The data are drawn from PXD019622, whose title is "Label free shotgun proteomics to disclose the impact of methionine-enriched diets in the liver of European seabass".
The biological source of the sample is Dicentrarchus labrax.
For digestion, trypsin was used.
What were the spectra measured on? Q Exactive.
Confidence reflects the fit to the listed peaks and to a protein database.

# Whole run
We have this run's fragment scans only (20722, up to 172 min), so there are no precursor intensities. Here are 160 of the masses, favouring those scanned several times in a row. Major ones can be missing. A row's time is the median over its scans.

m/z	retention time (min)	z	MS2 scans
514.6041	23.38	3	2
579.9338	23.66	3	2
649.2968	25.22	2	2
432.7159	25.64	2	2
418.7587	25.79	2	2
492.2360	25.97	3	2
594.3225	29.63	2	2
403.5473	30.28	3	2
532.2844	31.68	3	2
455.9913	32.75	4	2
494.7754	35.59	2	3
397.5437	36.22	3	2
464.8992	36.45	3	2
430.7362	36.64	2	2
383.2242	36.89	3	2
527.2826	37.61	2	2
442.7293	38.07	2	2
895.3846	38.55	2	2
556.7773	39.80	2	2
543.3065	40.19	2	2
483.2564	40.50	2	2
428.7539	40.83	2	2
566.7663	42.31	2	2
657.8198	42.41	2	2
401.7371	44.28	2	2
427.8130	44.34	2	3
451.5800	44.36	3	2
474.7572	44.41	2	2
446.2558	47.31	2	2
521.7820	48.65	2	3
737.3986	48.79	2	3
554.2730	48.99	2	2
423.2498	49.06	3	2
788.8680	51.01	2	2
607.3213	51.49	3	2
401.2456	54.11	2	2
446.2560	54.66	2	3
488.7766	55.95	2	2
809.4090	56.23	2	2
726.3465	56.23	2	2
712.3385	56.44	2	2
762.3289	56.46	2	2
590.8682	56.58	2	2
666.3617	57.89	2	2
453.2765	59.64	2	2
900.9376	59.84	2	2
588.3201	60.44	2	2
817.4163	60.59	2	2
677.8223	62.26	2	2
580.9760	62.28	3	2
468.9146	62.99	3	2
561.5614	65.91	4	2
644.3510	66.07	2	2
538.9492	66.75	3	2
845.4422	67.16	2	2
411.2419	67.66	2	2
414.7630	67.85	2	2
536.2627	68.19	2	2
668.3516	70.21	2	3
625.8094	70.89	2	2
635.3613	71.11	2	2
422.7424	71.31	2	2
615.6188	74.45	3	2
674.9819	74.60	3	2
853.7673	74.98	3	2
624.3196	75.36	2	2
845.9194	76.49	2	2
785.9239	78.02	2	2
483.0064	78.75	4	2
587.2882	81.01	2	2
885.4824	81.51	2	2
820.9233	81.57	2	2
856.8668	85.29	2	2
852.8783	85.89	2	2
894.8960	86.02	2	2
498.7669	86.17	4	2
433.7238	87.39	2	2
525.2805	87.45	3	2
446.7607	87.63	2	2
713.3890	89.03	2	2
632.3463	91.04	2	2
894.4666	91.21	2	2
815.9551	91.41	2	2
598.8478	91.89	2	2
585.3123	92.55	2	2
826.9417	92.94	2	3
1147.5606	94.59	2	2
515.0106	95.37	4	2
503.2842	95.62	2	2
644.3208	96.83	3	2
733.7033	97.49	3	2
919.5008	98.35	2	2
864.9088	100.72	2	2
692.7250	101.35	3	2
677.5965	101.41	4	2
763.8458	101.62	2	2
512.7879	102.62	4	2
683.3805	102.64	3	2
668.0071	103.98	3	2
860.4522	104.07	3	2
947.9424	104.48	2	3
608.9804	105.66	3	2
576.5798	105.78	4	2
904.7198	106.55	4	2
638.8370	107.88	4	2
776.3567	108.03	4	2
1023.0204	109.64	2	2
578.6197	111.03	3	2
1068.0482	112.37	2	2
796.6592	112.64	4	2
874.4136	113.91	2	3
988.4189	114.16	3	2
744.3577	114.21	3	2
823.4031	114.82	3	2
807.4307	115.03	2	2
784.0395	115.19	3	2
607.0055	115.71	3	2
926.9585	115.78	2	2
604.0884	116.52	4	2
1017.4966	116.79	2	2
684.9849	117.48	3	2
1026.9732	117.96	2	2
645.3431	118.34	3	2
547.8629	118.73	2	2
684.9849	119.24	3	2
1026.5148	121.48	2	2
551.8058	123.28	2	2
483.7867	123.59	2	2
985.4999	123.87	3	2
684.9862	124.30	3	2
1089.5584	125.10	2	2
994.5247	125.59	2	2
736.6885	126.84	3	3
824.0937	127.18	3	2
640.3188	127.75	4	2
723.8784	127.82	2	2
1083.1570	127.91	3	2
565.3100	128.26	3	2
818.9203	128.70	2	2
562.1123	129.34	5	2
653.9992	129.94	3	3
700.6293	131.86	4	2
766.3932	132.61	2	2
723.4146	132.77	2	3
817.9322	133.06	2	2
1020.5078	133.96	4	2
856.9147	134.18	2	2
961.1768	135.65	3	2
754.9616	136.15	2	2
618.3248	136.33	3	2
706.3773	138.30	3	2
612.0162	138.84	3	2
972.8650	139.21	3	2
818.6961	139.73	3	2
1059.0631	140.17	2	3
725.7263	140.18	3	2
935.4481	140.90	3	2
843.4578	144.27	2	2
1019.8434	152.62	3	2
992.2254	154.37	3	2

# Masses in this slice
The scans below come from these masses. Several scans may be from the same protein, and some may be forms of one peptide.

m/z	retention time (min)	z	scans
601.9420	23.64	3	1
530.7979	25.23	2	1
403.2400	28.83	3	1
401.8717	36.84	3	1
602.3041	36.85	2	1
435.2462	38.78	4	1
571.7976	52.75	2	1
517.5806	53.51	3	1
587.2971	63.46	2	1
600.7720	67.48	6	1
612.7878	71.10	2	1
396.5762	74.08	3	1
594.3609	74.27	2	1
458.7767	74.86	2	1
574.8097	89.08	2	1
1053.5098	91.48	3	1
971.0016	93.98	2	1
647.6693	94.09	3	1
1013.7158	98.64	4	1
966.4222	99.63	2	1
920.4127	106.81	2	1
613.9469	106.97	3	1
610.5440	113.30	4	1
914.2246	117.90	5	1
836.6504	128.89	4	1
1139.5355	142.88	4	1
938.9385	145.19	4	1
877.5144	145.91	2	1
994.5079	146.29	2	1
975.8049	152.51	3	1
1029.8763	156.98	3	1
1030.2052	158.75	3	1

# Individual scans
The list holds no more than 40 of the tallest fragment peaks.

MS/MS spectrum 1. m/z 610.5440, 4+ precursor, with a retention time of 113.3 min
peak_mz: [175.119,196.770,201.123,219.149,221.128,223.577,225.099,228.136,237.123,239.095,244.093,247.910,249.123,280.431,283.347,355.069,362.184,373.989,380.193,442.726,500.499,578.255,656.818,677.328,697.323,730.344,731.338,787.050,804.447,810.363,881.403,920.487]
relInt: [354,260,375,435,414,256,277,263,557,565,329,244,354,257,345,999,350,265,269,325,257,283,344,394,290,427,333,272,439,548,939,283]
Peak annotations: 881.40 -> b8, 810.36 -> b7, 804.45 -> y6, 730.34 -> y11²⁺, 677.33 -> b6-H2O, 362.18 -> b3-H2O, 656.82 -> y10²⁺, 578.26 -> b5-H2O, 380.19 -> b3
Call: ELHSEVDAVFTYEDHLYMIK
Confidence in the match: 90%
Protein: Hemopexin (Wap65, A1YTM9)

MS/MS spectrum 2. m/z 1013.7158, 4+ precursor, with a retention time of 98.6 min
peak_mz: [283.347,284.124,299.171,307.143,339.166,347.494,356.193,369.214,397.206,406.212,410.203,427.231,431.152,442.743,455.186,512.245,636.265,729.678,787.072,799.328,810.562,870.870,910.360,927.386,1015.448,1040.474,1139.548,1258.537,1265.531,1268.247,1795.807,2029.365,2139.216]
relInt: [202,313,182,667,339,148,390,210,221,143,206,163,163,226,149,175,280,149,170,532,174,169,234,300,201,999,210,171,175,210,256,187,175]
Peak annotations: 1040.47 -> y8, 307.14 -> y2, 799.33 -> y6, 356.19 -> b4, 339.17 -> b4-NH3, 927.39 -> y7, 636.27 -> y5, 1795.81 -> y16, 910.36 -> y7-NH3, 1139.55 -> y9, 299.17 -> b3, 455.19 -> int. PNAGD, 406.21 -> y3
Call: LNAGLAFPTGC[Carbamidomethyl]SLNHC[Carbamidomethyl]AAHYTPNAGDTTVLQYDDVC[Carbamidomethyl]K
Confidence in the match: 90%
Protein: Methionine aminopeptidase 2 (METAP2, A0A8C4IL19)

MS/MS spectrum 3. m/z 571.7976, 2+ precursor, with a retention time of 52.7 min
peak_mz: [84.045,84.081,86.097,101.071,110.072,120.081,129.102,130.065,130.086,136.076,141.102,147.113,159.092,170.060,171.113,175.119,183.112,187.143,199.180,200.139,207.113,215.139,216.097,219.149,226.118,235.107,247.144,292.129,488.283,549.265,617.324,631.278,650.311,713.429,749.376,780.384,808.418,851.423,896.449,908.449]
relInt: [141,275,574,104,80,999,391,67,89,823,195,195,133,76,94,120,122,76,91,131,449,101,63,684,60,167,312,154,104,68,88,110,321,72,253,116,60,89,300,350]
Peak annotations: 120.08 -> immonium F, 219.15 -> a2, 129.10 -> y1-H2O, 650.31 -> y6, 247.14 -> b2, 896.45 -> y8, 84.08 -> immonium K-NH3, 749.38 -> y7, 147.11 -> y1, 130.09 -> y1-NH3, 549.27 -> y5
Call: VFFVTNNSSK
Confidence in the match: 99%
Protein: Glycerol-3-phosphate phosphatase (pgp, A0A8P4KFC9)

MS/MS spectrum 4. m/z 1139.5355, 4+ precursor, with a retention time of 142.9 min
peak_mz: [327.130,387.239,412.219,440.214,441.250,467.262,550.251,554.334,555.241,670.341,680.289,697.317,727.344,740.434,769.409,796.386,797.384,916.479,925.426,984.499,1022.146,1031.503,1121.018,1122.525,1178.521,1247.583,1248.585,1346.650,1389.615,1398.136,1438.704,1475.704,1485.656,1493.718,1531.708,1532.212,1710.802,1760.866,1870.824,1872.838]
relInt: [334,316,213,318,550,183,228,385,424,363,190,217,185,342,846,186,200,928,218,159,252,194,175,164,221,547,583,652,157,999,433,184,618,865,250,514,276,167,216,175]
Peak annotations: 1398.14 -> y24²⁺, 1493.72 -> b13, 1346.65 -> b12, 1485.66 -> y12, 1248.59 -> b11 13C, 441.25 -> y3, 1247.58 -> b11, 1532.21 -> y27²⁺ 13C, 555.24 -> int. PDNLD, 554.33 -> y4, 670.34 -> int. PKDISE, 740.43 -> y6, 327.13 -> int. PDN, 440.21 -> int. IPDN, 1710.80 -> y14, 1531.71 -> y27²⁺, 1178.52 -> y20²⁺, 1870.82 -> y15, 1031.50 -> b9, 1475.70 -> b13-H2O, 1121.02 -> y19²⁺, 1760.87 -> b16, 984.50 -> y8, 1389.62 -> y24-NH3²⁺
Call: LEDGYPKDISEVFPGIPDNLDAAVEC[Carbamidomethyl]PKPEC[Carbamidomethyl]DEDSVIFFK
Confidence in the match: 90%
Protein: Hemopexin (Wap65, A1YTM9)

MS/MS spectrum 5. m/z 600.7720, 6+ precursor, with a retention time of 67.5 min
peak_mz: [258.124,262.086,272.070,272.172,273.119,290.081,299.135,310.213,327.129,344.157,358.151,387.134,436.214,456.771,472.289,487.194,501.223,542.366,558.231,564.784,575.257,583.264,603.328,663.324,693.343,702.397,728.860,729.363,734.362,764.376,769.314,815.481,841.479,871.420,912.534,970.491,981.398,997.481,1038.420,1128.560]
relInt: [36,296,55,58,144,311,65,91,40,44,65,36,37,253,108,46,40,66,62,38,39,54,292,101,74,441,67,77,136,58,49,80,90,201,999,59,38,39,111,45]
Peak annotations: 1038.42 -> y9, 358.15 -> b3, 558.23 -> b5, 769.31 -> y6, 487.19 -> b4, 501.22 -> b9²⁺, 981.40 -> y8
Call: GHYEAKEEGFQPGGASLHSIMTPHGPDGEC[Carbamidomethyl]FEK
Confidence in the match: 90%
Protein: Homogentisate 1,2-dioxygenase (HGD, E6ZIJ5)

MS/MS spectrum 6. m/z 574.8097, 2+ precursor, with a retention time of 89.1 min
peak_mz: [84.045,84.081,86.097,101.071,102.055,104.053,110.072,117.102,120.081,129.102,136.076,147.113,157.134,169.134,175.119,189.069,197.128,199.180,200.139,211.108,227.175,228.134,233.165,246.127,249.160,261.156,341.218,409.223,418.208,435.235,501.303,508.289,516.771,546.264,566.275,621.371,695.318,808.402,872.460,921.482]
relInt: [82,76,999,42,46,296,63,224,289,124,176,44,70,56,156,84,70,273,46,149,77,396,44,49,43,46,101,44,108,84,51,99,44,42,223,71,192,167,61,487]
Peak annotations: 86.10 -> immonium L/I, 921.48 -> y7, 228.13 -> b2, 104.05 -> immonium M, 199.18 -> int. LL-CO, 566.28 -> y4, 695.32 -> y5, 136.08 -> immonium Y, 808.40 -> y6, 175.12 -> y1, 211.11 -> b2-NH3, 418.21 -> y3-NH3, 341.22 -> b3, 435.24 -> y3, 84.05 -> immonium E-H2O, 227.18 -> int. LL, 102.06 -> immonium E, 200.14 -> a2, 101.07 -> immonium Q
Call: VQLLEMPYR
Confidence in the match: 99%
Protein: Antithrombin-III (serpinc1, A0A8P4GC31)

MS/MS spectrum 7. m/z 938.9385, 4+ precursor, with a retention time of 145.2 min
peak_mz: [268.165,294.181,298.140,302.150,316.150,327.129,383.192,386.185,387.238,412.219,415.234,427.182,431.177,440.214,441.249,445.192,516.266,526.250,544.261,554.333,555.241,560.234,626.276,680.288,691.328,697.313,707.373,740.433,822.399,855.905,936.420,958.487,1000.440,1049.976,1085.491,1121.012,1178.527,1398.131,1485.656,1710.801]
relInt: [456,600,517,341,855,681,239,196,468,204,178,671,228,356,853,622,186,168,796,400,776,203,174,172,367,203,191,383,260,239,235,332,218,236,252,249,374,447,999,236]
Against scan 4, the neutral mass is about 802.39 Da lighter. The peaks in common include scan 4's y3, y4, y6, y12, y14, y19²⁺, y20²⁺ and y24²⁺. Shifted by that mass: scan 4's b11 to 445.19 (b4 here), b12 to 544.26 (b5 here), b13 to 691.33 (b6 here), b16 to 958.49 (b9 here).
Peak annotations: 1485.66 -> y12, 316.15 -> b3, 441.25 -> y3, 544.26 -> b5, 555.24 -> int. PDNLD, 327.13 -> int. PDN, 427.18 -> b4-H2O, 445.19 -> b4, 294.18 -> y2, 298.14 -> b3-H2O, 268.17 -> int. PGI, 1398.13 -> y24²⁺, 554.33 -> y4, 740.43 -> y6, 1178.53 -> y20²⁺, 691.33 -> b6, 440.21 -> int. IPDN, 302.15 -> int. FPG, 958.49 -> b9, 1085.49 -> y18²⁺, 1121.01 -> y19²⁺, 383.19 -> int. GIPD, 855.91 -> y14²⁺, 1710.80 -> y14, 1049.98 -> y17²⁺, 431.18 -> int. EDSV, 1000.44 -> y16²⁺, 386.19 -> int. C[Carbamidomethyl]PK, 516.27 -> a5, 415.23 -> int. FPGI, 626.28 -> int. PDNLDA, 526.25 -> b5-H2O
Call: DISEVFPGIPDNLDAAVEC[Carbamidomethyl]PKPEC[Carbamidomethyl]DEDSVIFFK
Confidence in the match: 99%
Protein: Hemopexin (Wap65, A1YTM9)

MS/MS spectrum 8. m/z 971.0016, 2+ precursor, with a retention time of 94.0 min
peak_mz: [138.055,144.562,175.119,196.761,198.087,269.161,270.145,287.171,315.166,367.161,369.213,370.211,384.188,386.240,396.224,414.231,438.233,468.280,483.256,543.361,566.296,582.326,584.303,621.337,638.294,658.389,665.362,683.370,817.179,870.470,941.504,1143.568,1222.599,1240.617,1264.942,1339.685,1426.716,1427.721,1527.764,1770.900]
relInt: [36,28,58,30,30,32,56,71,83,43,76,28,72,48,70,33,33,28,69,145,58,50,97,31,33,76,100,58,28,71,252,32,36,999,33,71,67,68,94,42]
Peak annotations: 1240.62 -> y12, 941.50 -> y9, 543.36 -> y5, 584.30 -> b7-H2O, 1527.76 -> y15, 315.17 -> b4, 658.39 -> y6, 1339.69 -> y13, 870.47 -> y8, 287.17 -> a4, 396.22 -> b5-H2O, 1427.72 -> y14 13C, 1426.72 -> y14, 175.12 -> y1, 683.37 -> b8-H2O, 386.24 -> a5, 1222.60 -> y12-H2O, 414.23 -> b5, 1143.57 -> y11, 198.09 -> b3-H2O
Call: GTGVVTSVPSDAPDDIAALR
Confidence in the match: 99%
Protein: Leucine--tRNA ligase, cytoplasmic (LOC127363473, A0A8C4GK88)

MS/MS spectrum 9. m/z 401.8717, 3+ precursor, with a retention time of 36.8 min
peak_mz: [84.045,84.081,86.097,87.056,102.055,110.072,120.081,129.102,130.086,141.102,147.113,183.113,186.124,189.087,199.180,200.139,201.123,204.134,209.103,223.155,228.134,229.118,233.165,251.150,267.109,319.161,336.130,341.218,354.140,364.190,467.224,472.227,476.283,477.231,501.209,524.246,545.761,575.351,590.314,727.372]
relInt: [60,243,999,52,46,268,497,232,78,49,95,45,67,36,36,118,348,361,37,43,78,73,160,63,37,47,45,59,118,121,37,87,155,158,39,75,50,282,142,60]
Peak annotations: 86.10 -> immonium L/I, 120.08 -> immonium F, 204.13 -> y2, 201.12 -> int. LS, 110.07 -> immonium H, 84.08 -> immonium K-NH3, 129.10 -> y1-H2O, 233.17 -> a2, 477.23 -> b4, 590.31 -> y6, 364.19 -> b6²⁺, 354.14 -> int. SEH, 147.11 -> y1, 472.23 -> y9²⁺, 130.09 -> y1-NH3, 186.12 -> y2-H2O, 251.15 -> int. HL, 84.05 -> immonium E-H2O, 727.37 -> b6, 545.76 -> y10²⁺, 319.16 -> y3, 102.06 -> immonium E, 336.13 -> int. SEH-H2O, 183.11 -> int. LS-H2O, 223.16 -> int. HL-CO, 501.21 -> int. FSEH, 467.22 -> int. SEHL, 267.11 -> int. EH
Call: LFSEHLSADGK
Confidence in the match: 99%
Protein: DEP domain-containing protein (zgc:152951, A0A8C4DD34)

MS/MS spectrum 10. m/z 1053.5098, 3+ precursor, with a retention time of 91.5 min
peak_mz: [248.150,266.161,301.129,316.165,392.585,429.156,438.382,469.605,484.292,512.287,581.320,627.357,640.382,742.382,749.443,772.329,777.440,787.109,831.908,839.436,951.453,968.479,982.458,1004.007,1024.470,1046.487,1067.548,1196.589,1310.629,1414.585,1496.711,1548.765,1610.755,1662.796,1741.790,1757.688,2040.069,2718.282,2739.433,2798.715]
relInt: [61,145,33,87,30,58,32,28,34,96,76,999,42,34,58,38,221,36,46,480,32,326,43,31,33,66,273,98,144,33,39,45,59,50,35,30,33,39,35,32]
Peak annotations: 627.36 -> y5, 839.44 -> y7, 968.48 -> y8, 1067.55 -> y9, 777.44 -> b7, 266.16 -> b2, 1310.63 -> y11, 1196.59 -> y10, 512.29 -> int. PFAPV, 316.17 -> int. PFA, 581.32 -> b5, 1046.49 -> b18²⁺, 248.15 -> b2-H2O, 1610.76 -> y13, 429.16 -> int. PC[Carbamidomethyl]GN, 749.44 -> a7, 1662.80 -> b15, 831.91 -> b15²⁺, 1548.77 -> b14, 1496.71 -> y12, 742.38 -> y6, 301.13 -> int. NW, 951.45 -> y8-NH3
Call: HKPFAPVPC[Carbamidomethyl]GNLTENWNEVEPDPNQLR
Confidence in the match: 90%
Protein: Homogentisate 1,2-dioxygenase (HGD, E6ZIJ5)

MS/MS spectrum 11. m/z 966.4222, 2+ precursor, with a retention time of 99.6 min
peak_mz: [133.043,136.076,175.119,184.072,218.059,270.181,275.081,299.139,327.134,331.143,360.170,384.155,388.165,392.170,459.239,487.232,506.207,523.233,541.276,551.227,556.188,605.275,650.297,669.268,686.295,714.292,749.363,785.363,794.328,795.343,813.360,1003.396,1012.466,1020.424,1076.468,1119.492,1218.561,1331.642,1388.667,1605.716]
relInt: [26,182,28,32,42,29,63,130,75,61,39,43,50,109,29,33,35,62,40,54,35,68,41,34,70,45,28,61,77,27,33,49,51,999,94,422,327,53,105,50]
Peak annotations: none
Call: not identified

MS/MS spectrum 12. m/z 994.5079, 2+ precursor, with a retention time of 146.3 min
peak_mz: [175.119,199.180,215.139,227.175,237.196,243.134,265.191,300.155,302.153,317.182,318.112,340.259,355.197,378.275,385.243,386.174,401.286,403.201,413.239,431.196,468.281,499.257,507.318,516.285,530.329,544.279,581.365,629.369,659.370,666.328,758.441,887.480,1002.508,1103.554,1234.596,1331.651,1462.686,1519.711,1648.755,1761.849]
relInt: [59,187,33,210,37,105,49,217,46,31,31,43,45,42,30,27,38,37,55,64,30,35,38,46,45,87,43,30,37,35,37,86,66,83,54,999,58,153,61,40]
Peak annotations: 1331.65 -> y11, 300.16 -> int. LEG, 227.18 -> b2, 199.18 -> a2, 1519.71 -> y13, 243.13 -> int. LE, 887.48 -> y7, 1103.55 -> y9, 1002.51 -> y8, 431.20 -> int. LEGM, 1648.76 -> y14, 175.12 -> y1, 1462.69 -> y12, 413.24 -> int. ILEG, 1234.60 -> y10, 530.33 -> y4, 340.26 -> b3, 1761.85 -> y15, 401.29 -> y3, 758.44 -> y6, 659.37 -> y5, 666.33 -> y11²⁺, 215.14 -> int. LE-CO, 318.11 -> int. EGM
Call: LILEGMPMTDEVEELLR
Confidence in the match: 99%
Protein: Acyl-CoA-binding domain-containing protein 5 (ACBD5A, E6ZJB2)

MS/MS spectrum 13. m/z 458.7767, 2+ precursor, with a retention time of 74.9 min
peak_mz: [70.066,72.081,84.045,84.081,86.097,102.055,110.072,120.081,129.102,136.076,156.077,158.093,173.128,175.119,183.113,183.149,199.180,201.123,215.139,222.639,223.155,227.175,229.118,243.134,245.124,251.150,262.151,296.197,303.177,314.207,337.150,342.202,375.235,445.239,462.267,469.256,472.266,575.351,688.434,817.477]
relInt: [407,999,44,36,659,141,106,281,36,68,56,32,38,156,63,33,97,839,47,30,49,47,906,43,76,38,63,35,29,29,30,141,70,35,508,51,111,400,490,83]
Peak annotations: 72.08 -> immonium V, 229.12 -> b2, 201.12 -> a2, 86.10 -> immonium L/I, 462.27 -> y4, 688.43 -> y6, 575.35 -> y5, 175.12 -> y1, 342.20 -> b3, 102.06 -> immonium E, 199.18 -> int. LL-CO, 817.48 -> y7, 245.12 -> y2-NH3, 375.24 -> y3, 262.15 -> y2, 227.18 -> int. LL, 215.14 -> int. EL-CO, 84.05 -> immonium E-H2O, 243.13 -> int. EL, 445.24 -> y4-NH3, 158.09 -> y1-NH3, 314.21 -> a3
Call: VELLSLSR
Confidence in the match: 99%
Protein: DEP domain-containing protein (zgc:152951, A0A8C4DD34)

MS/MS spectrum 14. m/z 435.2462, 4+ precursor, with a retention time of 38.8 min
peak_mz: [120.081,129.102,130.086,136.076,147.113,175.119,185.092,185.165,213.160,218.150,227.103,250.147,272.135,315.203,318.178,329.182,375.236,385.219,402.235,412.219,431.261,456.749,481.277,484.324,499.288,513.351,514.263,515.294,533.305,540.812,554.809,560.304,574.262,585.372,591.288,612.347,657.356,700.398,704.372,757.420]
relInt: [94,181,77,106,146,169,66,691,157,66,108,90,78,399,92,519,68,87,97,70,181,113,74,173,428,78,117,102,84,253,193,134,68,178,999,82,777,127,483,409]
Peak annotations: 554.81 -> b9²⁺, 175.12 -> y1, 514.26 -> b4, 456.75 -> b7²⁺, 515.29 -> y5-H2O, 385.22 -> b3, 533.31 -> y5, 612.35 -> y6-H2O, 272.14 -> b2, 375.24 -> y3
Call: RDLEIERPVPGTTVR
Confidence in the match: 90%
Protein: N-myc downstream regulated 1a (ndrg1a, A0A8C4I191)
Looks chimeric with: VIPELNGK/2 at m/z 435.26, with 147.11 -> y1, 213.16 -> b2, 318.18 -> y3, 431.26 -> y4, 560.30 -> y5, 657.36 -> y6

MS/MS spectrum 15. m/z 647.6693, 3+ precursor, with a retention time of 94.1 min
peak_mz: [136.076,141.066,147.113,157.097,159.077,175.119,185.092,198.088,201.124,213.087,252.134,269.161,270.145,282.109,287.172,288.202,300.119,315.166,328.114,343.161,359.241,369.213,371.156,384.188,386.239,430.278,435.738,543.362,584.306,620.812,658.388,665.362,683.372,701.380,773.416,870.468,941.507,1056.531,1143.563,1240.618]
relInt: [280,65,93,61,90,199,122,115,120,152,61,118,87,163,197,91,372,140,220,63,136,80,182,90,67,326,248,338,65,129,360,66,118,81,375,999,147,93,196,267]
Same neutral mass as scan 8, at another charge and at about the same time. The peaks in common include scan 8's b4, y1, y5, y6, y8, y9, y11 and y12.
Peak annotations: 870.47 -> y8, 773.42 -> y7, 300.12 -> int. PSD, 658.39 -> y6, 543.36 -> y5, 430.28 -> y4, 1240.62 -> y12, 435.74 -> y8²⁺, 328.11 -> int. PDD, 175.12 -> y1, 287.17 -> a4, 1143.56 -> y11, 371.16 -> int. PSDA, 282.11 -> int. PSD-H2O, 213.09 -> int. PD, 941.51 -> y9, 315.17 -> b4, 359.24 -> y3, 620.81 -> y12²⁺, 185.09 -> int. PS, 201.12 -> int. VT, 683.37 -> b8-H2O, 198.09 -> b3-H2O, 1056.53 -> y10, 288.20 -> y2, 159.08 -> b2, 701.38 -> b8, 584.31 -> b7-H2O, 141.07 -> b2-H2O, 157.10 -> int. GV
Call: GTGVVTSVPSDAPDDIAALR
Confidence in the match: 99%
Protein: Leucine--tRNA ligase, cytoplasmic (LOC127363473, A0A8C4GK88)

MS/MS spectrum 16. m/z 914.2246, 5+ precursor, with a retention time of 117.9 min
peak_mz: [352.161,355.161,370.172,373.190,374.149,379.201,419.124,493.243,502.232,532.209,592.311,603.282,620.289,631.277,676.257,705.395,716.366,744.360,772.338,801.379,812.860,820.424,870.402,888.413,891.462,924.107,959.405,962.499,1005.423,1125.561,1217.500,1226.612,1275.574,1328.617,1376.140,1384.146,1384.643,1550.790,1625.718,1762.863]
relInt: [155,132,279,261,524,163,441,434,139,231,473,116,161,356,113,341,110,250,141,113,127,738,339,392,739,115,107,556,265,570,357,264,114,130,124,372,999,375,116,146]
Peak annotations: none
Call: no reliable match

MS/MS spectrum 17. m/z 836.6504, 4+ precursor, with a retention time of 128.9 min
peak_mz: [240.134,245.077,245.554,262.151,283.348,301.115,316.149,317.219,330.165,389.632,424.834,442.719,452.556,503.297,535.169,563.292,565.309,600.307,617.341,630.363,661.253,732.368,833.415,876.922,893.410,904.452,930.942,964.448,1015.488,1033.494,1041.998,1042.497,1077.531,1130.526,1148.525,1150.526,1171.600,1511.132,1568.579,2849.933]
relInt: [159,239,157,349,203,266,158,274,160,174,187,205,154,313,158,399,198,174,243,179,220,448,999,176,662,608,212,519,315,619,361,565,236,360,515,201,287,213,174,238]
Peak annotations: 833.42 -> y7, 1033.49 -> y9, 904.45 -> y8, 1042.50 -> b19²⁺ 13C, 1148.53 -> y10, 732.37 -> y6, 1042.00 -> b19²⁺, 1015.49 -> y9-H2O, 503.30 -> y4, 317.22 -> y3, 617.34 -> y5, 245.08 -> int. DE, 330.17 -> int. LSE, 316.15 -> int. LSD
Call: NLSELLSDREGIAHSMQSNLDEATDNWGIK
Confidence in the match: 90%
Protein: Stomatin (EPB72)-like 3b (stoml3b, A0A8C4H4Y3)

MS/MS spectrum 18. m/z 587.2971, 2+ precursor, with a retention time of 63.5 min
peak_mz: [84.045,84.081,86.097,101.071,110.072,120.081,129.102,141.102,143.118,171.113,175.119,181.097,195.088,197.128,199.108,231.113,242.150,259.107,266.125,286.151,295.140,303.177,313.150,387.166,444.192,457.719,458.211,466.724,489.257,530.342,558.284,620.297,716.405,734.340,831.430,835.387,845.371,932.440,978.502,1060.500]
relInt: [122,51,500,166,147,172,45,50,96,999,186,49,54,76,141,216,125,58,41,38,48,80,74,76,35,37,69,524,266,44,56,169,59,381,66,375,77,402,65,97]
Peak annotations: 171.11 -> b2, 466.72 -> y7²⁺, 86.10 -> immonium L/I, 932.44 -> y7, 734.34 -> y5, 835.39 -> y6, 489.26 -> y3, 175.12 -> y1, 620.30 -> y4, 101.07 -> immonium Q, 199.11 -> int. PT, 242.15 -> b3, 84.05 -> immonium Q-NH3, 1060.50 -> y9, 143.12 -> a2, 303.18 -> y2, 313.15 -> int. PTN, 458.21 -> y7-NH3²⁺, 181.10 -> int. PT-H2O, 295.14 -> int. PTN-H2O, 286.15 -> y2-NH3, 457.72 -> y7-H2O²⁺, 444.19 -> int. PTNM
Call: LGAPTNMWQR
Confidence in the match: 99%
Protein: DEP domain-containing protein (zgc:152951, A0A8C4DD34)

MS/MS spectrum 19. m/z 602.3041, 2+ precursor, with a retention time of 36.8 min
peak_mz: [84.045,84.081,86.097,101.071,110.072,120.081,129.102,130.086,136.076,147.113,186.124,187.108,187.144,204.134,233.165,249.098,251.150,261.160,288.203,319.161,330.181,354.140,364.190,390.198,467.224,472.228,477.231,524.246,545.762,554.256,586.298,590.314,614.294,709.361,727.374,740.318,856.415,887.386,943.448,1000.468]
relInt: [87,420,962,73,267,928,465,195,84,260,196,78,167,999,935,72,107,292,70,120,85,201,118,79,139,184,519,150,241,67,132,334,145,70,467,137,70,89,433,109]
Same neutral mass as scan 9, in a different charge state and at about the same time. The peaks in common include scan 9's b6, b6²⁺, y1, y2, y3, y6, y9²⁺ and y10²⁺.
Peak annotations: 204.13 -> y2, 86.10 -> immonium L/I, 233.17 -> a2, 120.08 -> immonium F, 477.23 -> b4, 727.37 -> b6, 129.10 -> y1-H2O, 943.45 -> y9, 84.08 -> immonium K-NH3, 590.31 -> y6, 261.16 -> b2, 110.07 -> immonium H, 147.11 -> y1, 545.76 -> y10²⁺, 354.14 -> int. SEH, 186.12 -> y2-H2O, 130.09 -> y1-NH3, 472.23 -> y9²⁺, 614.29 -> b5, 467.22 -> int. SEHL, 586.30 -> a5, 319.16 -> y3, 364.19 -> b6²⁺, 1000.47 -> b9, 251.15 -> int. HL, 84.05 -> immonium E-H2O, 330.18 -> b3-H2O, 390.20 -> y4, 187.11 -> y2-NH3, 856.42 -> y8, 709.36 -> b6-H2O
Call: LFSEHLSADGK
Confidence in the match: 99%
Protein: DEP domain-containing protein (zgc:152951, A0A8C4DD34)

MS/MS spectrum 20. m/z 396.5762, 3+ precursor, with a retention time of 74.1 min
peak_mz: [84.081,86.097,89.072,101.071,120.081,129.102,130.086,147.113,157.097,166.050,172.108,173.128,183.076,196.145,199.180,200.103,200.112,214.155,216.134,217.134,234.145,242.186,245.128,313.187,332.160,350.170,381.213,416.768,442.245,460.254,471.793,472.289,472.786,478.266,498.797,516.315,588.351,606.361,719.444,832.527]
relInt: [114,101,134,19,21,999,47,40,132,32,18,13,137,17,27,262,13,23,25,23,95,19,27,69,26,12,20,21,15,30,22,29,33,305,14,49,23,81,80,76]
Peak annotations: 129.10 -> a2, 478.27 -> y4, 200.10 -> int. AQ, 157.10 -> b2, 84.08 -> immonium K-NH3, 86.10 -> immonium L/I, 234.15 -> y2, 606.36 -> y5, 719.44 -> y6, 832.53 -> y7, 313.19 -> int. AQL, 516.32 -> y9²⁺, 130.09 -> y1-NH3, 147.11 -> y1, 472.79 -> y8-NH3²⁺ 13C, 460.25 -> y4-H2O, 472.29 -> y8-NH3²⁺, 245.13 -> int. PF, 332.16 -> int. PFS, 216.13 -> y2-H2O, 217.13 -> int. PF-CO, 588.35 -> y5-H2O, 471.79 -> y8-H2O²⁺, 120.08 -> immonium F, 416.77 -> y7²⁺, 381.21 -> y3, 101.07 -> immonium Q, 242.19 -> int. LK, 172.11 -> int. AQ-CO
Call: GVAQLLKPFSK
Confidence in the match: 99%
Protein: DEP domain-containing protein (zgc:152951, A0A8C4DD34)

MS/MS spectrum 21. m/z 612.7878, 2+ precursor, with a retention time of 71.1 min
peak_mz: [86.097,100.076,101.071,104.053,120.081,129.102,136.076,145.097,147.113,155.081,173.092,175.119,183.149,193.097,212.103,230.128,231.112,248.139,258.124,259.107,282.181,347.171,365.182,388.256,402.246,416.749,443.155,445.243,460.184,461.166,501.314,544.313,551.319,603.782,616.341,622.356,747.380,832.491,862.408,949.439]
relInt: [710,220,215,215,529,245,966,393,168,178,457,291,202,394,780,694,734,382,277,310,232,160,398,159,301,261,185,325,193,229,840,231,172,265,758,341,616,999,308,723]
Peak annotations: 501.31 -> y4, 616.34 -> y5, 949.44 -> y8, 86.10 -> immonium L/I, 747.38 -> y6, 120.08 -> immonium F, 248.14 -> a2, 259.11 -> b2-NH3, 862.41 -> y7, 402.25 -> y3, 175.12 -> y1, 258.12 -> b2-H2O, 603.78 -> precursor-H2O²⁺, 461.17 -> b4-NH3, 104.05 -> immonium M, 101.07 -> a1, 460.18 -> b4-H2O
Call: QFSDMDVNLR
Confidence in the match: 99%
Protein: Mannosyl-oligosaccharide glucosidase (mogs, A0A8C4EEN3)

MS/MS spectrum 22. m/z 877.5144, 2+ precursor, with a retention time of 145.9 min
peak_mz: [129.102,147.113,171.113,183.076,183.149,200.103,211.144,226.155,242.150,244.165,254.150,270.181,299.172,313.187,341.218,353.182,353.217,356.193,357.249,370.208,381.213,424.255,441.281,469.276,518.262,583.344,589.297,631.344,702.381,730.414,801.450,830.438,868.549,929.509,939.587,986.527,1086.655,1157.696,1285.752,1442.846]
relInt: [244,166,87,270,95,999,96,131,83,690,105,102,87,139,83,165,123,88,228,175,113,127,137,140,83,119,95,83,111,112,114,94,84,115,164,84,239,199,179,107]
Peak annotations: 200.10 -> b2, 244.17 -> y2, 183.08 -> b2-NH3, 129.10 -> y1-H2O, 1086.66 -> y10, 357.25 -> y3, 1157.70 -> y11, 1285.75 -> y12, 370.21 -> b4, 147.11 -> y1, 353.18 -> b4-NH3, 939.59 -> y9, 469.28 -> b5, 313.19 -> b3, 441.28 -> a5, 226.16 -> y2-H2O, 270.18 -> int. LGV, 211.14 -> int. IP, 183.15 -> int. IP-CO, 356.19 -> int. GVQA, 171.11 -> int. LG, 299.17 -> int. QLG, 868.55 -> y8, 242.15 -> int. QL
Call: AQLGVQAFADALLVIPK
Confidence in the match: 99%
Protein: T-complex protein 1 subunit zeta (cct6a, A0A8C4IQT0)

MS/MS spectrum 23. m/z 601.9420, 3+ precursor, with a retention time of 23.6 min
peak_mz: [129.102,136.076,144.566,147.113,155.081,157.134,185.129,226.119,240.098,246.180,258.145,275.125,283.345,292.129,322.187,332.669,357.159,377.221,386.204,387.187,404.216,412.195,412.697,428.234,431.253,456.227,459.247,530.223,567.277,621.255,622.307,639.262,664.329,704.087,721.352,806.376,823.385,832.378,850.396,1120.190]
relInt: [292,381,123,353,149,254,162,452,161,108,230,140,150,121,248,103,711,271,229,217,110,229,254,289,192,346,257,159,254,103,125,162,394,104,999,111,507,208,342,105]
Peak annotations: 721.35 -> y6, 823.39 -> b7, 664.33 -> y5, 136.08 -> immonium Y, 147.11 -> y1, 850.40 -> y7, 129.10 -> y1-H2O, 459.25 -> b4, 157.13 -> a2, 567.28 -> y4, 322.19 -> b3, 258.15 -> y2-H2O, 386.20 -> y3-H2O, 412.20 -> b7²⁺, 387.19 -> y3-NH3, 832.38 -> y7-H2O, 431.25 -> a4, 185.13 -> b2, 155.08 -> int. GP, 275.13 -> int. HH, 622.31 -> b5, 292.13 -> int. YQ, 404.22 -> y3, 332.67 -> y5²⁺
Call: ALHHYSNMEGPYQEK
Confidence in the match: 99%
Protein: Mannosyl-oligosaccharide glucosidase (mogs, A0A8C4EEN3)

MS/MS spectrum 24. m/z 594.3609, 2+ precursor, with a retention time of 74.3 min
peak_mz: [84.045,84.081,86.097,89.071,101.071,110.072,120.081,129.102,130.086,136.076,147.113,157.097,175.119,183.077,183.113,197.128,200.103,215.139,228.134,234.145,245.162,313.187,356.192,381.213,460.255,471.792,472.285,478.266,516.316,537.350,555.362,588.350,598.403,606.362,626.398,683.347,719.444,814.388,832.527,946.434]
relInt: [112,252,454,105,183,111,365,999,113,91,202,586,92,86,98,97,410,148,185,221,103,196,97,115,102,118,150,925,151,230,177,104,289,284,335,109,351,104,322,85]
Same neutral mass as scan 20, at another charge and at about the same time. Recurring here: scan 20's y1, y2, y3, y4, y5, y6, y7 and y9²⁺.
Peak annotations: 129.10 -> a2, 478.27 -> y4, 157.10 -> b2, 86.10 -> immonium L/I, 200.10 -> int. AQ, 120.08 -> immonium F, 719.44 -> y6, 832.53 -> y7, 606.36 -> y5, 84.08 -> immonium K-NH3, 234.15 -> y2, 147.11 -> y1, 313.19 -> int. AQL, 228.13 -> b3, 101.07 -> immonium Q, 516.32 -> y9²⁺, 472.29 -> y8-NH3²⁺, 471.79 -> y8-H2O²⁺, 381.21 -> y3, 130.09 -> y1-NH3, 84.05 -> immonium Q-NH3, 588.35 -> y5-H2O, 460.26 -> y4-H2O, 356.19 -> b4
Call: GVAQLLKPFSK
Confidence in the match: 99%
Protein: DEP domain-containing protein (zgc:152951, A0A8C4DD34)

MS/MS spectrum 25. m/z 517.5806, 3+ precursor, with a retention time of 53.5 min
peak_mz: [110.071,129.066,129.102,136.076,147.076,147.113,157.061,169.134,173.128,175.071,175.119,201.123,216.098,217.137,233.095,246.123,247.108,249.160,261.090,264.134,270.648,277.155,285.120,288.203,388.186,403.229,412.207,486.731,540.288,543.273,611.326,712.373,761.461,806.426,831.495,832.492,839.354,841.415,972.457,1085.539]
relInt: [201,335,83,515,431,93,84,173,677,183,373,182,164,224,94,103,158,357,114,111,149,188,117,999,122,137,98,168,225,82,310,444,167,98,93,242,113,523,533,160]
Peak annotations: 288.20 -> y2, 972.46 -> y8, 841.42 -> y7, 136.08 -> immonium Y, 712.37 -> y6, 147.08 -> a2, 175.12 -> y1, 249.16 -> int. YL-CO, 611.33 -> y5, 540.29 -> y4, 110.07 -> immonium H, 277.16 -> int. YL, 175.07 -> b2, 486.73 -> y8²⁺, 216.10 -> int. SQ, 1085.54 -> y9, 270.65 -> y4²⁺, 403.23 -> y3, 285.12 -> b3-H2O, 261.09 -> int. ME, 839.35 -> b7, 412.21 -> y7-H2O²⁺, 233.10 -> int. ME-CO, 157.06 -> b2-H2O, 543.27 -> y9²⁺
Call: SSQYLMETAHDLR
Confidence in the match: 99%
Protein: Leucine--tRNA ligase, cytoplasmic (LOC127363473, A0A8C4GK88)

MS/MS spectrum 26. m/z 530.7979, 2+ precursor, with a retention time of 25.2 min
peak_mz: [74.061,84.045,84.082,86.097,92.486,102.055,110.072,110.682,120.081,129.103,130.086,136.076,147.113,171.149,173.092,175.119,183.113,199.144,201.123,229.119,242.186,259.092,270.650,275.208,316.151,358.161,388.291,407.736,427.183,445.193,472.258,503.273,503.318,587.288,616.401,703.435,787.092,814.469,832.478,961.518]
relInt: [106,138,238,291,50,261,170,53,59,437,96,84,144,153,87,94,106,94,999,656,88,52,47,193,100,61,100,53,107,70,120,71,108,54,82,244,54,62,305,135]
Peak annotations: 201.12 -> a2, 229.12 -> b2, 129.10 -> y1-H2O, 832.48 -> y7, 86.10 -> immonium L/I, 102.06 -> immonium E, 703.44 -> y6, 84.08 -> immonium K-NH3, 275.21 -> y2, 147.11 -> y1, 84.05 -> immonium E-H2O, 961.52 -> y8, 472.26 -> y8-H2O²⁺, 503.32 -> y4, 427.18 -> b4-H2O, 316.15 -> int. SLD, 388.29 -> y3, 130.09 -> y1-NH3, 242.19 -> int. LK, 616.40 -> y5, 445.19 -> b4, 814.47 -> y7-H2O, 358.16 -> b3, 407.74 -> y7-H2O²⁺, 259.09 -> int. EE
Call: VEESLDLKK
Confidence in the match: 99%
Protein: Antithrombin-III (serpinc1, A0A8P4GC31)

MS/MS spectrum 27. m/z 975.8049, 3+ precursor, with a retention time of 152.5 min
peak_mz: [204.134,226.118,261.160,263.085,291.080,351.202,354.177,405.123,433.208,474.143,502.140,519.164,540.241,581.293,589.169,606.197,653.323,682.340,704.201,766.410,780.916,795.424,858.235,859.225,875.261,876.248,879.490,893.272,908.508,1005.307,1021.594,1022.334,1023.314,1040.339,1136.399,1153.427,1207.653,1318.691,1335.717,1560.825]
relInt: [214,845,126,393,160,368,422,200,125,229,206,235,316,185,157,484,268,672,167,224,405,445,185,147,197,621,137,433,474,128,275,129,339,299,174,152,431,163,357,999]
Peak annotations: 1560.83 -> y14, 226.12 -> int. PQ, 682.34 -> y6, 876.25 -> b8-NH3, 606.20 -> b5, 908.51 -> y8, 795.42 -> y7, 893.27 -> b8, 1207.65 -> y11, 354.18 -> int. PQQ, 780.92 -> y14²⁺, 263.09 -> a2, 351.20 -> y3, 1335.72 -> y12, 1023.31 -> b9-NH3, 540.24 -> int. PQQGE, 1040.34 -> b9, 1021.59 -> y9, 653.32 -> int. PQQGEI, 519.16 -> b4, 204.13 -> y2, 502.14 -> b4-NH3, 405.12 -> b3, 875.26 -> b8-H2O, 581.29 -> y5, 1136.40 -> b10-NH3, 704.20 -> b6-NH3, 1318.69 -> y12-NH3, 291.08 -> b2, 589.17 -> b5-NH3, 1153.43 -> b10, 1022.33 -> b9-H2O, 261.16 -> int. FL, 433.21 -> int. GDFL
Call: C[Pyro-carbamidomethyl]FNNSDGDFLIVPQQGEILITTEFGK
Confidence in the match: 75%
Protein: Homogentisate 1,2-dioxygenase (HGD, E6ZIJ5), if the peptide is right

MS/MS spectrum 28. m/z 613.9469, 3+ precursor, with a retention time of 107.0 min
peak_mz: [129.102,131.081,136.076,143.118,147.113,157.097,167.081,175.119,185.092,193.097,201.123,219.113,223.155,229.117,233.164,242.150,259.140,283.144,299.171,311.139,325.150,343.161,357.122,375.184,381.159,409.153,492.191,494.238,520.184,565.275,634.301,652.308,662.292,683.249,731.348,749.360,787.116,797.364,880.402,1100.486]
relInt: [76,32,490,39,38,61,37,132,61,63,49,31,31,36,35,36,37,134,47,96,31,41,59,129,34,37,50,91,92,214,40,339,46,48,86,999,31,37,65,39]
Peak annotations: 749.36 -> y7, 136.08 -> immonium Y, 652.31 -> y6, 565.28 -> y5, 283.14 -> y5²⁺, 175.12 -> y1, 375.18 -> y7²⁺, 311.14 -> b2, 494.24 -> y4, 731.35 -> y7-H2O, 880.40 -> y8, 185.09 -> int. PS, 157.10 -> int. PS-CO, 299.17 -> int. IQG, 343.16 -> int. PSAS, 634.30 -> y6-H2O, 1100.49 -> y10, 259.14 -> y2-NH3, 167.08 -> int. PS-H2O, 797.36 -> b7, 409.15 -> int. GMGY, 242.15 -> int. IQ
Call: YFIQGMGYMPSASMTR
Confidence in the match: 98%
Protein: N-myc downstream regulated 1a (ndrg1a, A0A8C4I191)

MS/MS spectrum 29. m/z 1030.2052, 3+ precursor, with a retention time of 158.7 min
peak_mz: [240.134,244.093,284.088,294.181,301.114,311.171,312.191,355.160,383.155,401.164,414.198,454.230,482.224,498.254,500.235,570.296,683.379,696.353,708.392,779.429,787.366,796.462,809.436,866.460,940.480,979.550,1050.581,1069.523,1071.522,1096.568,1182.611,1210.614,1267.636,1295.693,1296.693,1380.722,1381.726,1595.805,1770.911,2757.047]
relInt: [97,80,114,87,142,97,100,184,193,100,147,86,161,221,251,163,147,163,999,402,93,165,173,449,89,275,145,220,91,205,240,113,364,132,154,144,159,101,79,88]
Peak annotations: 708.39 -> y6, 866.46 -> y8, 779.43 -> y7, 1267.64 -> y12, 979.55 -> y9, 500.24 -> b5, 1182.61 -> b11, 498.25 -> y4, 1069.52 -> b10, 383.16 -> b4-H2O, 809.44 -> b8, 570.30 -> int. PVIME, 696.35 -> b7, 482.22 -> b5-H2O, 1381.73 -> y13 13C, 1296.69 -> b12 13C, 683.38 -> int. PVIMEI, 414.20 -> int. LGQD, 1050.58 -> y10, 1380.72 -> y13, 301.11 -> int. GQD, 1295.69 -> b12, 284.09 -> b3-H2O, 1210.61 -> y11, 1595.81 -> b15, 401.16 -> b4, 312.19 -> int. PLT, 940.48 -> b9, 294.18 -> int. PLT-H2O, 244.09 -> int. QD
Call: EN[Deamidated]GVVPVIMEILGQDILGC[Carbamidomethyl]ALSAPLTSYK
Confidence in the match: 45%
Protein: Leucine--tRNA ligase, cytoplasmic (LOC127363473, A0A8C4GK88), if the peptide is right

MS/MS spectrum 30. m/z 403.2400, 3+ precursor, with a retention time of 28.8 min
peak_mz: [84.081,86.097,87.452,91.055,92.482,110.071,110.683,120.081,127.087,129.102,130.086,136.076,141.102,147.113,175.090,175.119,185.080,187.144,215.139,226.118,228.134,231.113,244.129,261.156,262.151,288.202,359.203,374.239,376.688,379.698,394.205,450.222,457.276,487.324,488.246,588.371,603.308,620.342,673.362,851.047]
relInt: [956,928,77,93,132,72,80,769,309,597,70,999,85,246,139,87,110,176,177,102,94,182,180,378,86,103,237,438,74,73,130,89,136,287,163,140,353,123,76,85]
Peak annotations: 136.08 -> immonium Y, 84.08 -> immonium K-NH3, 86.10 -> immonium L/I, 129.10 -> y1-H2O, 374.24 -> y3, 261.16 -> y2, 603.31 -> b6-NH3, 487.32 -> y4, 147.11 -> y1, 244.13 -> y2-NH3, 215.14 -> int. TI, 187.14 -> int. TI-CO, 588.37 -> y5, 457.28 -> b5, 620.34 -> b6, 228.13 -> int. IN, 141.10 -> b3-H2O²⁺, 130.09 -> y1-NH3
Call: KVATGYTIINK
Confidence in the match: 99%
Protein: Homogentisate 1,2-dioxygenase (HGD, E6ZIJ5)

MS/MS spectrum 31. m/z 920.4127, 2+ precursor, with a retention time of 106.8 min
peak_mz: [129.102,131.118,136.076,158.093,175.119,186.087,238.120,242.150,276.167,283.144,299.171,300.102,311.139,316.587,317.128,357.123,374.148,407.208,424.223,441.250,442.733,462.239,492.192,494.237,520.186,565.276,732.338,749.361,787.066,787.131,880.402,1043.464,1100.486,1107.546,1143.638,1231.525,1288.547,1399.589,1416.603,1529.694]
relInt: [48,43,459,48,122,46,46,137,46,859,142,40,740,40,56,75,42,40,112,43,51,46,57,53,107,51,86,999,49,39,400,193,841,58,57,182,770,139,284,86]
The same neutral mass as scan 28, at another charge and at about the same time. The peaks in common include that scan's b2, y1, y4, y5, y7, y8 and y10.
Peak annotations: 749.36 -> y7, 283.14 -> a2, 1100.49 -> y10, 1288.55 -> y12, 311.14 -> b2, 136.08 -> immonium Y, 880.40 -> y8, 1416.60 -> y13, 1043.46 -> y9, 1231.53 -> y11, 299.17 -> int. IQG, 1399.59 -> y13-NH3, 242.15 -> int. IQ, 175.12 -> y1, 424.22 -> b3, 732.34 -> y7-NH3, 1529.69 -> y14, 317.13 -> int. QGM, 494.24 -> y4, 565.28 -> y5, 158.09 -> y1-NH3, 186.09 -> int. QG, 276.17 -> y2, 374.15 -> int. QGMG, 407.21 -> y3
Call: YFIQGMGYMPSASMTR
Confidence in the match: 98%
Protein: N-myc downstream regulated 1a (ndrg1a, A0A8C4I191)

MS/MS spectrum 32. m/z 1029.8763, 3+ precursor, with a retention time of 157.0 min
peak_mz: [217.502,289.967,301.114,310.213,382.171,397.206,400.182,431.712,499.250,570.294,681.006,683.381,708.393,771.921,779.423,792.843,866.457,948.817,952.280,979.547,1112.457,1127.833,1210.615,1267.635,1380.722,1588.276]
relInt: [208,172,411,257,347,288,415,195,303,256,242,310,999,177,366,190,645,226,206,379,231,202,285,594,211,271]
Peak annotations: 708.39 -> y6, 866.46 -> y8, 1267.64 -> y12, 400.18 -> b4, 301.11 -> b3, 979.55 -> y9, 779.42 -> y7, 382.17 -> b4-H2O, 683.38 -> int. PVIMEI, 499.25 -> b5, 397.21 -> y3, 1210.62 -> y11, 310.21 -> int. PVI, 570.29 -> int. PVIME, 1380.72 -> y13
Call: ENGVVPVIMEILGQDILGC[Carbamidomethyl]ALSAPLTSYK
Confidence in the match: 90%
Protein: Leucine--tRNA ligase, cytoplasmic (LOC127363473, A0A8C4GK88)

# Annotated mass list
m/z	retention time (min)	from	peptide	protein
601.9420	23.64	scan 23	ALHHYSNMEGPYQEK	mogs
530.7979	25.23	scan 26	VEESLDLKK	serpinc1
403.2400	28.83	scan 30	KVATGYTIINK	HGD
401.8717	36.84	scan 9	LFSEHLSADGK	DEP domain-containing protein (A0A8C4DD34)
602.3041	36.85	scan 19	LFSEHLSADGK	DEP domain-containing protein (A0A8C4DD34)
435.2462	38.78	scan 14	RDLEIERPVPGTTVR	ndrg1a
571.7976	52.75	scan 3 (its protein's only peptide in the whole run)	VFFVTNNSSK	pgp (rests on one peptide)
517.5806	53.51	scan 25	SSQYLMETAHDLR	Leucine--tRNA ligase, cytoplasmic (A0A8C4GK88)
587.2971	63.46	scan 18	LGAPTNMWQR	DEP domain-containing protein (A0A8C4DD34)
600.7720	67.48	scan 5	GHYEAKEEGFQPGGASLHSIMTPHGPDGEC[Carbamidomethyl]FEK	HGD
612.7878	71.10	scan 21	QFSDMDVNLR	mogs
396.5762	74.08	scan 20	GVAQLLKPFSK	DEP domain-containing protein (A0A8C4DD34)
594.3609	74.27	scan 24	GVAQLLKPFSK	DEP domain-containing protein (A0A8C4DD34)
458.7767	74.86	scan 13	VELLSLSR	DEP domain-containing protein (A0A8C4DD34)
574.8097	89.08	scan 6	VQLLEMPYR	serpinc1
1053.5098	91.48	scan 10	HKPFAPVPC[Carbamidomethyl]GNLTENWNEVEPDPNQLR	HGD
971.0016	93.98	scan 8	GTGVVTSVPSDAPDDIAALR	Leucine--tRNA ligase, cytoplasmic (A0A8C4GK88)
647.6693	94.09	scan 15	GTGVVTSVPSDAPDDIAALR	Leucine--tRNA ligase, cytoplasmic (A0A8C4GK88)
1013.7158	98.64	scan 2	LNAGLAFPTGC[Carbamidomethyl]SLNHC[Carbamidomethyl]AAHYTPNAGDTTVLQYDDVC[Carbamidomethyl]K	METAP2
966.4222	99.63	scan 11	not assigned	-
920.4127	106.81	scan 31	YFIQGMGYMPSASMTR	ndrg1a
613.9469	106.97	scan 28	YFIQGMGYMPSASMTR	ndrg1a
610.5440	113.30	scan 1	ELHSEVDAVFTYEDHLYMIK	Wap65
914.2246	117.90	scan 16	not assigned	-
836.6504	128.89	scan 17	NLSELLSDREGIAHSMQSNLDEATDNWGIK	stoml3b
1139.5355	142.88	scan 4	LEDGYPKDISEVFPGIPDNLDAAVEC[Carbamidomethyl]PKPEC[Carbamidomethyl]DEDSVIFFK	Wap65
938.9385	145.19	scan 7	DISEVFPGIPDNLDAAVEC[Carbamidomethyl]PKPEC[Carbamidomethyl]DEDSVIFFK	Wap65
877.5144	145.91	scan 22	AQLGVQAFADALLVIPK	cct6a
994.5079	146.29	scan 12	LILEGMPMTDEVEELLR	ACBD5A
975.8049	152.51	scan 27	C[Pyro-carbamidomethyl]FNNSDGDFLIVPQQGEILITTEFGK (uncertain)	HGD, if the peptide is right
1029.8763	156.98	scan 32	ENGVVPVIMEILGQDILGC[Carbamidomethyl]ALSAPLTSYK	Leucine--tRNA ligase, cytoplasmic (A0A8C4GK88)
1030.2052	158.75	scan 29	EN[Deamidated]GVVPVIMEILGQDILGC[Carbamidomethyl]ALSAPLTSYK (only a guess)	Leucine--tRNA ligase, cytoplasmic (A0A8C4GK88), if the peptide is right

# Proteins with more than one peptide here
- Scans 1, 4 and 7: 3 peptides of Hemopexin (Wap65, A1YTM9). These scans cover residues 116-155 and 283-302 of its 427 residues.
- Scans 5, 10 and 30: 3 peptides of Homogentisate 1,2-dioxygenase (HGD, E6ZIJ5). These scans cover residues 70-96, 238-248 and 348-380 of its 443 residues. Scan 27 may belong here too.
- Scans 6 and 26: 2 peptides of Antithrombin-III (serpinc1, A0A8P4GC31). These scans cover residues 288-296 and 316-324 of its 453 residues.
- Scans 8, 15, 25 and 32: 3 peptides of Leucine--tRNA ligase, cytoplasmic (LOC127363473, A0A8C4GK88). These scans cover residues 459-487, 502-521 and 1015-1027 of its 1293 residues. Scan 29 may belong here too.
- Scans 9, 13, 18, 19, 20 and 24: 4 peptides of DEP domain-containing protein (zgc:152951, A0A8C4DD34). These scans cover residues 251-261, 287-294, 316-325 and 357-367 of its 493 residues.
- Scans 14, 28 and 31: 2 peptides of N-myc downstream regulated 1a (ndrg1a, A0A8C4I191). These scans cover residues 339-353 and 411-426 of its 504 residues.
- Scans 21 and 23: 2 peptides of Mannosyl-oligosaccharide glucosidase (mogs, A0A8C4EEN3). These scans cover residues 123-132 and 773-787 of its 845 residues.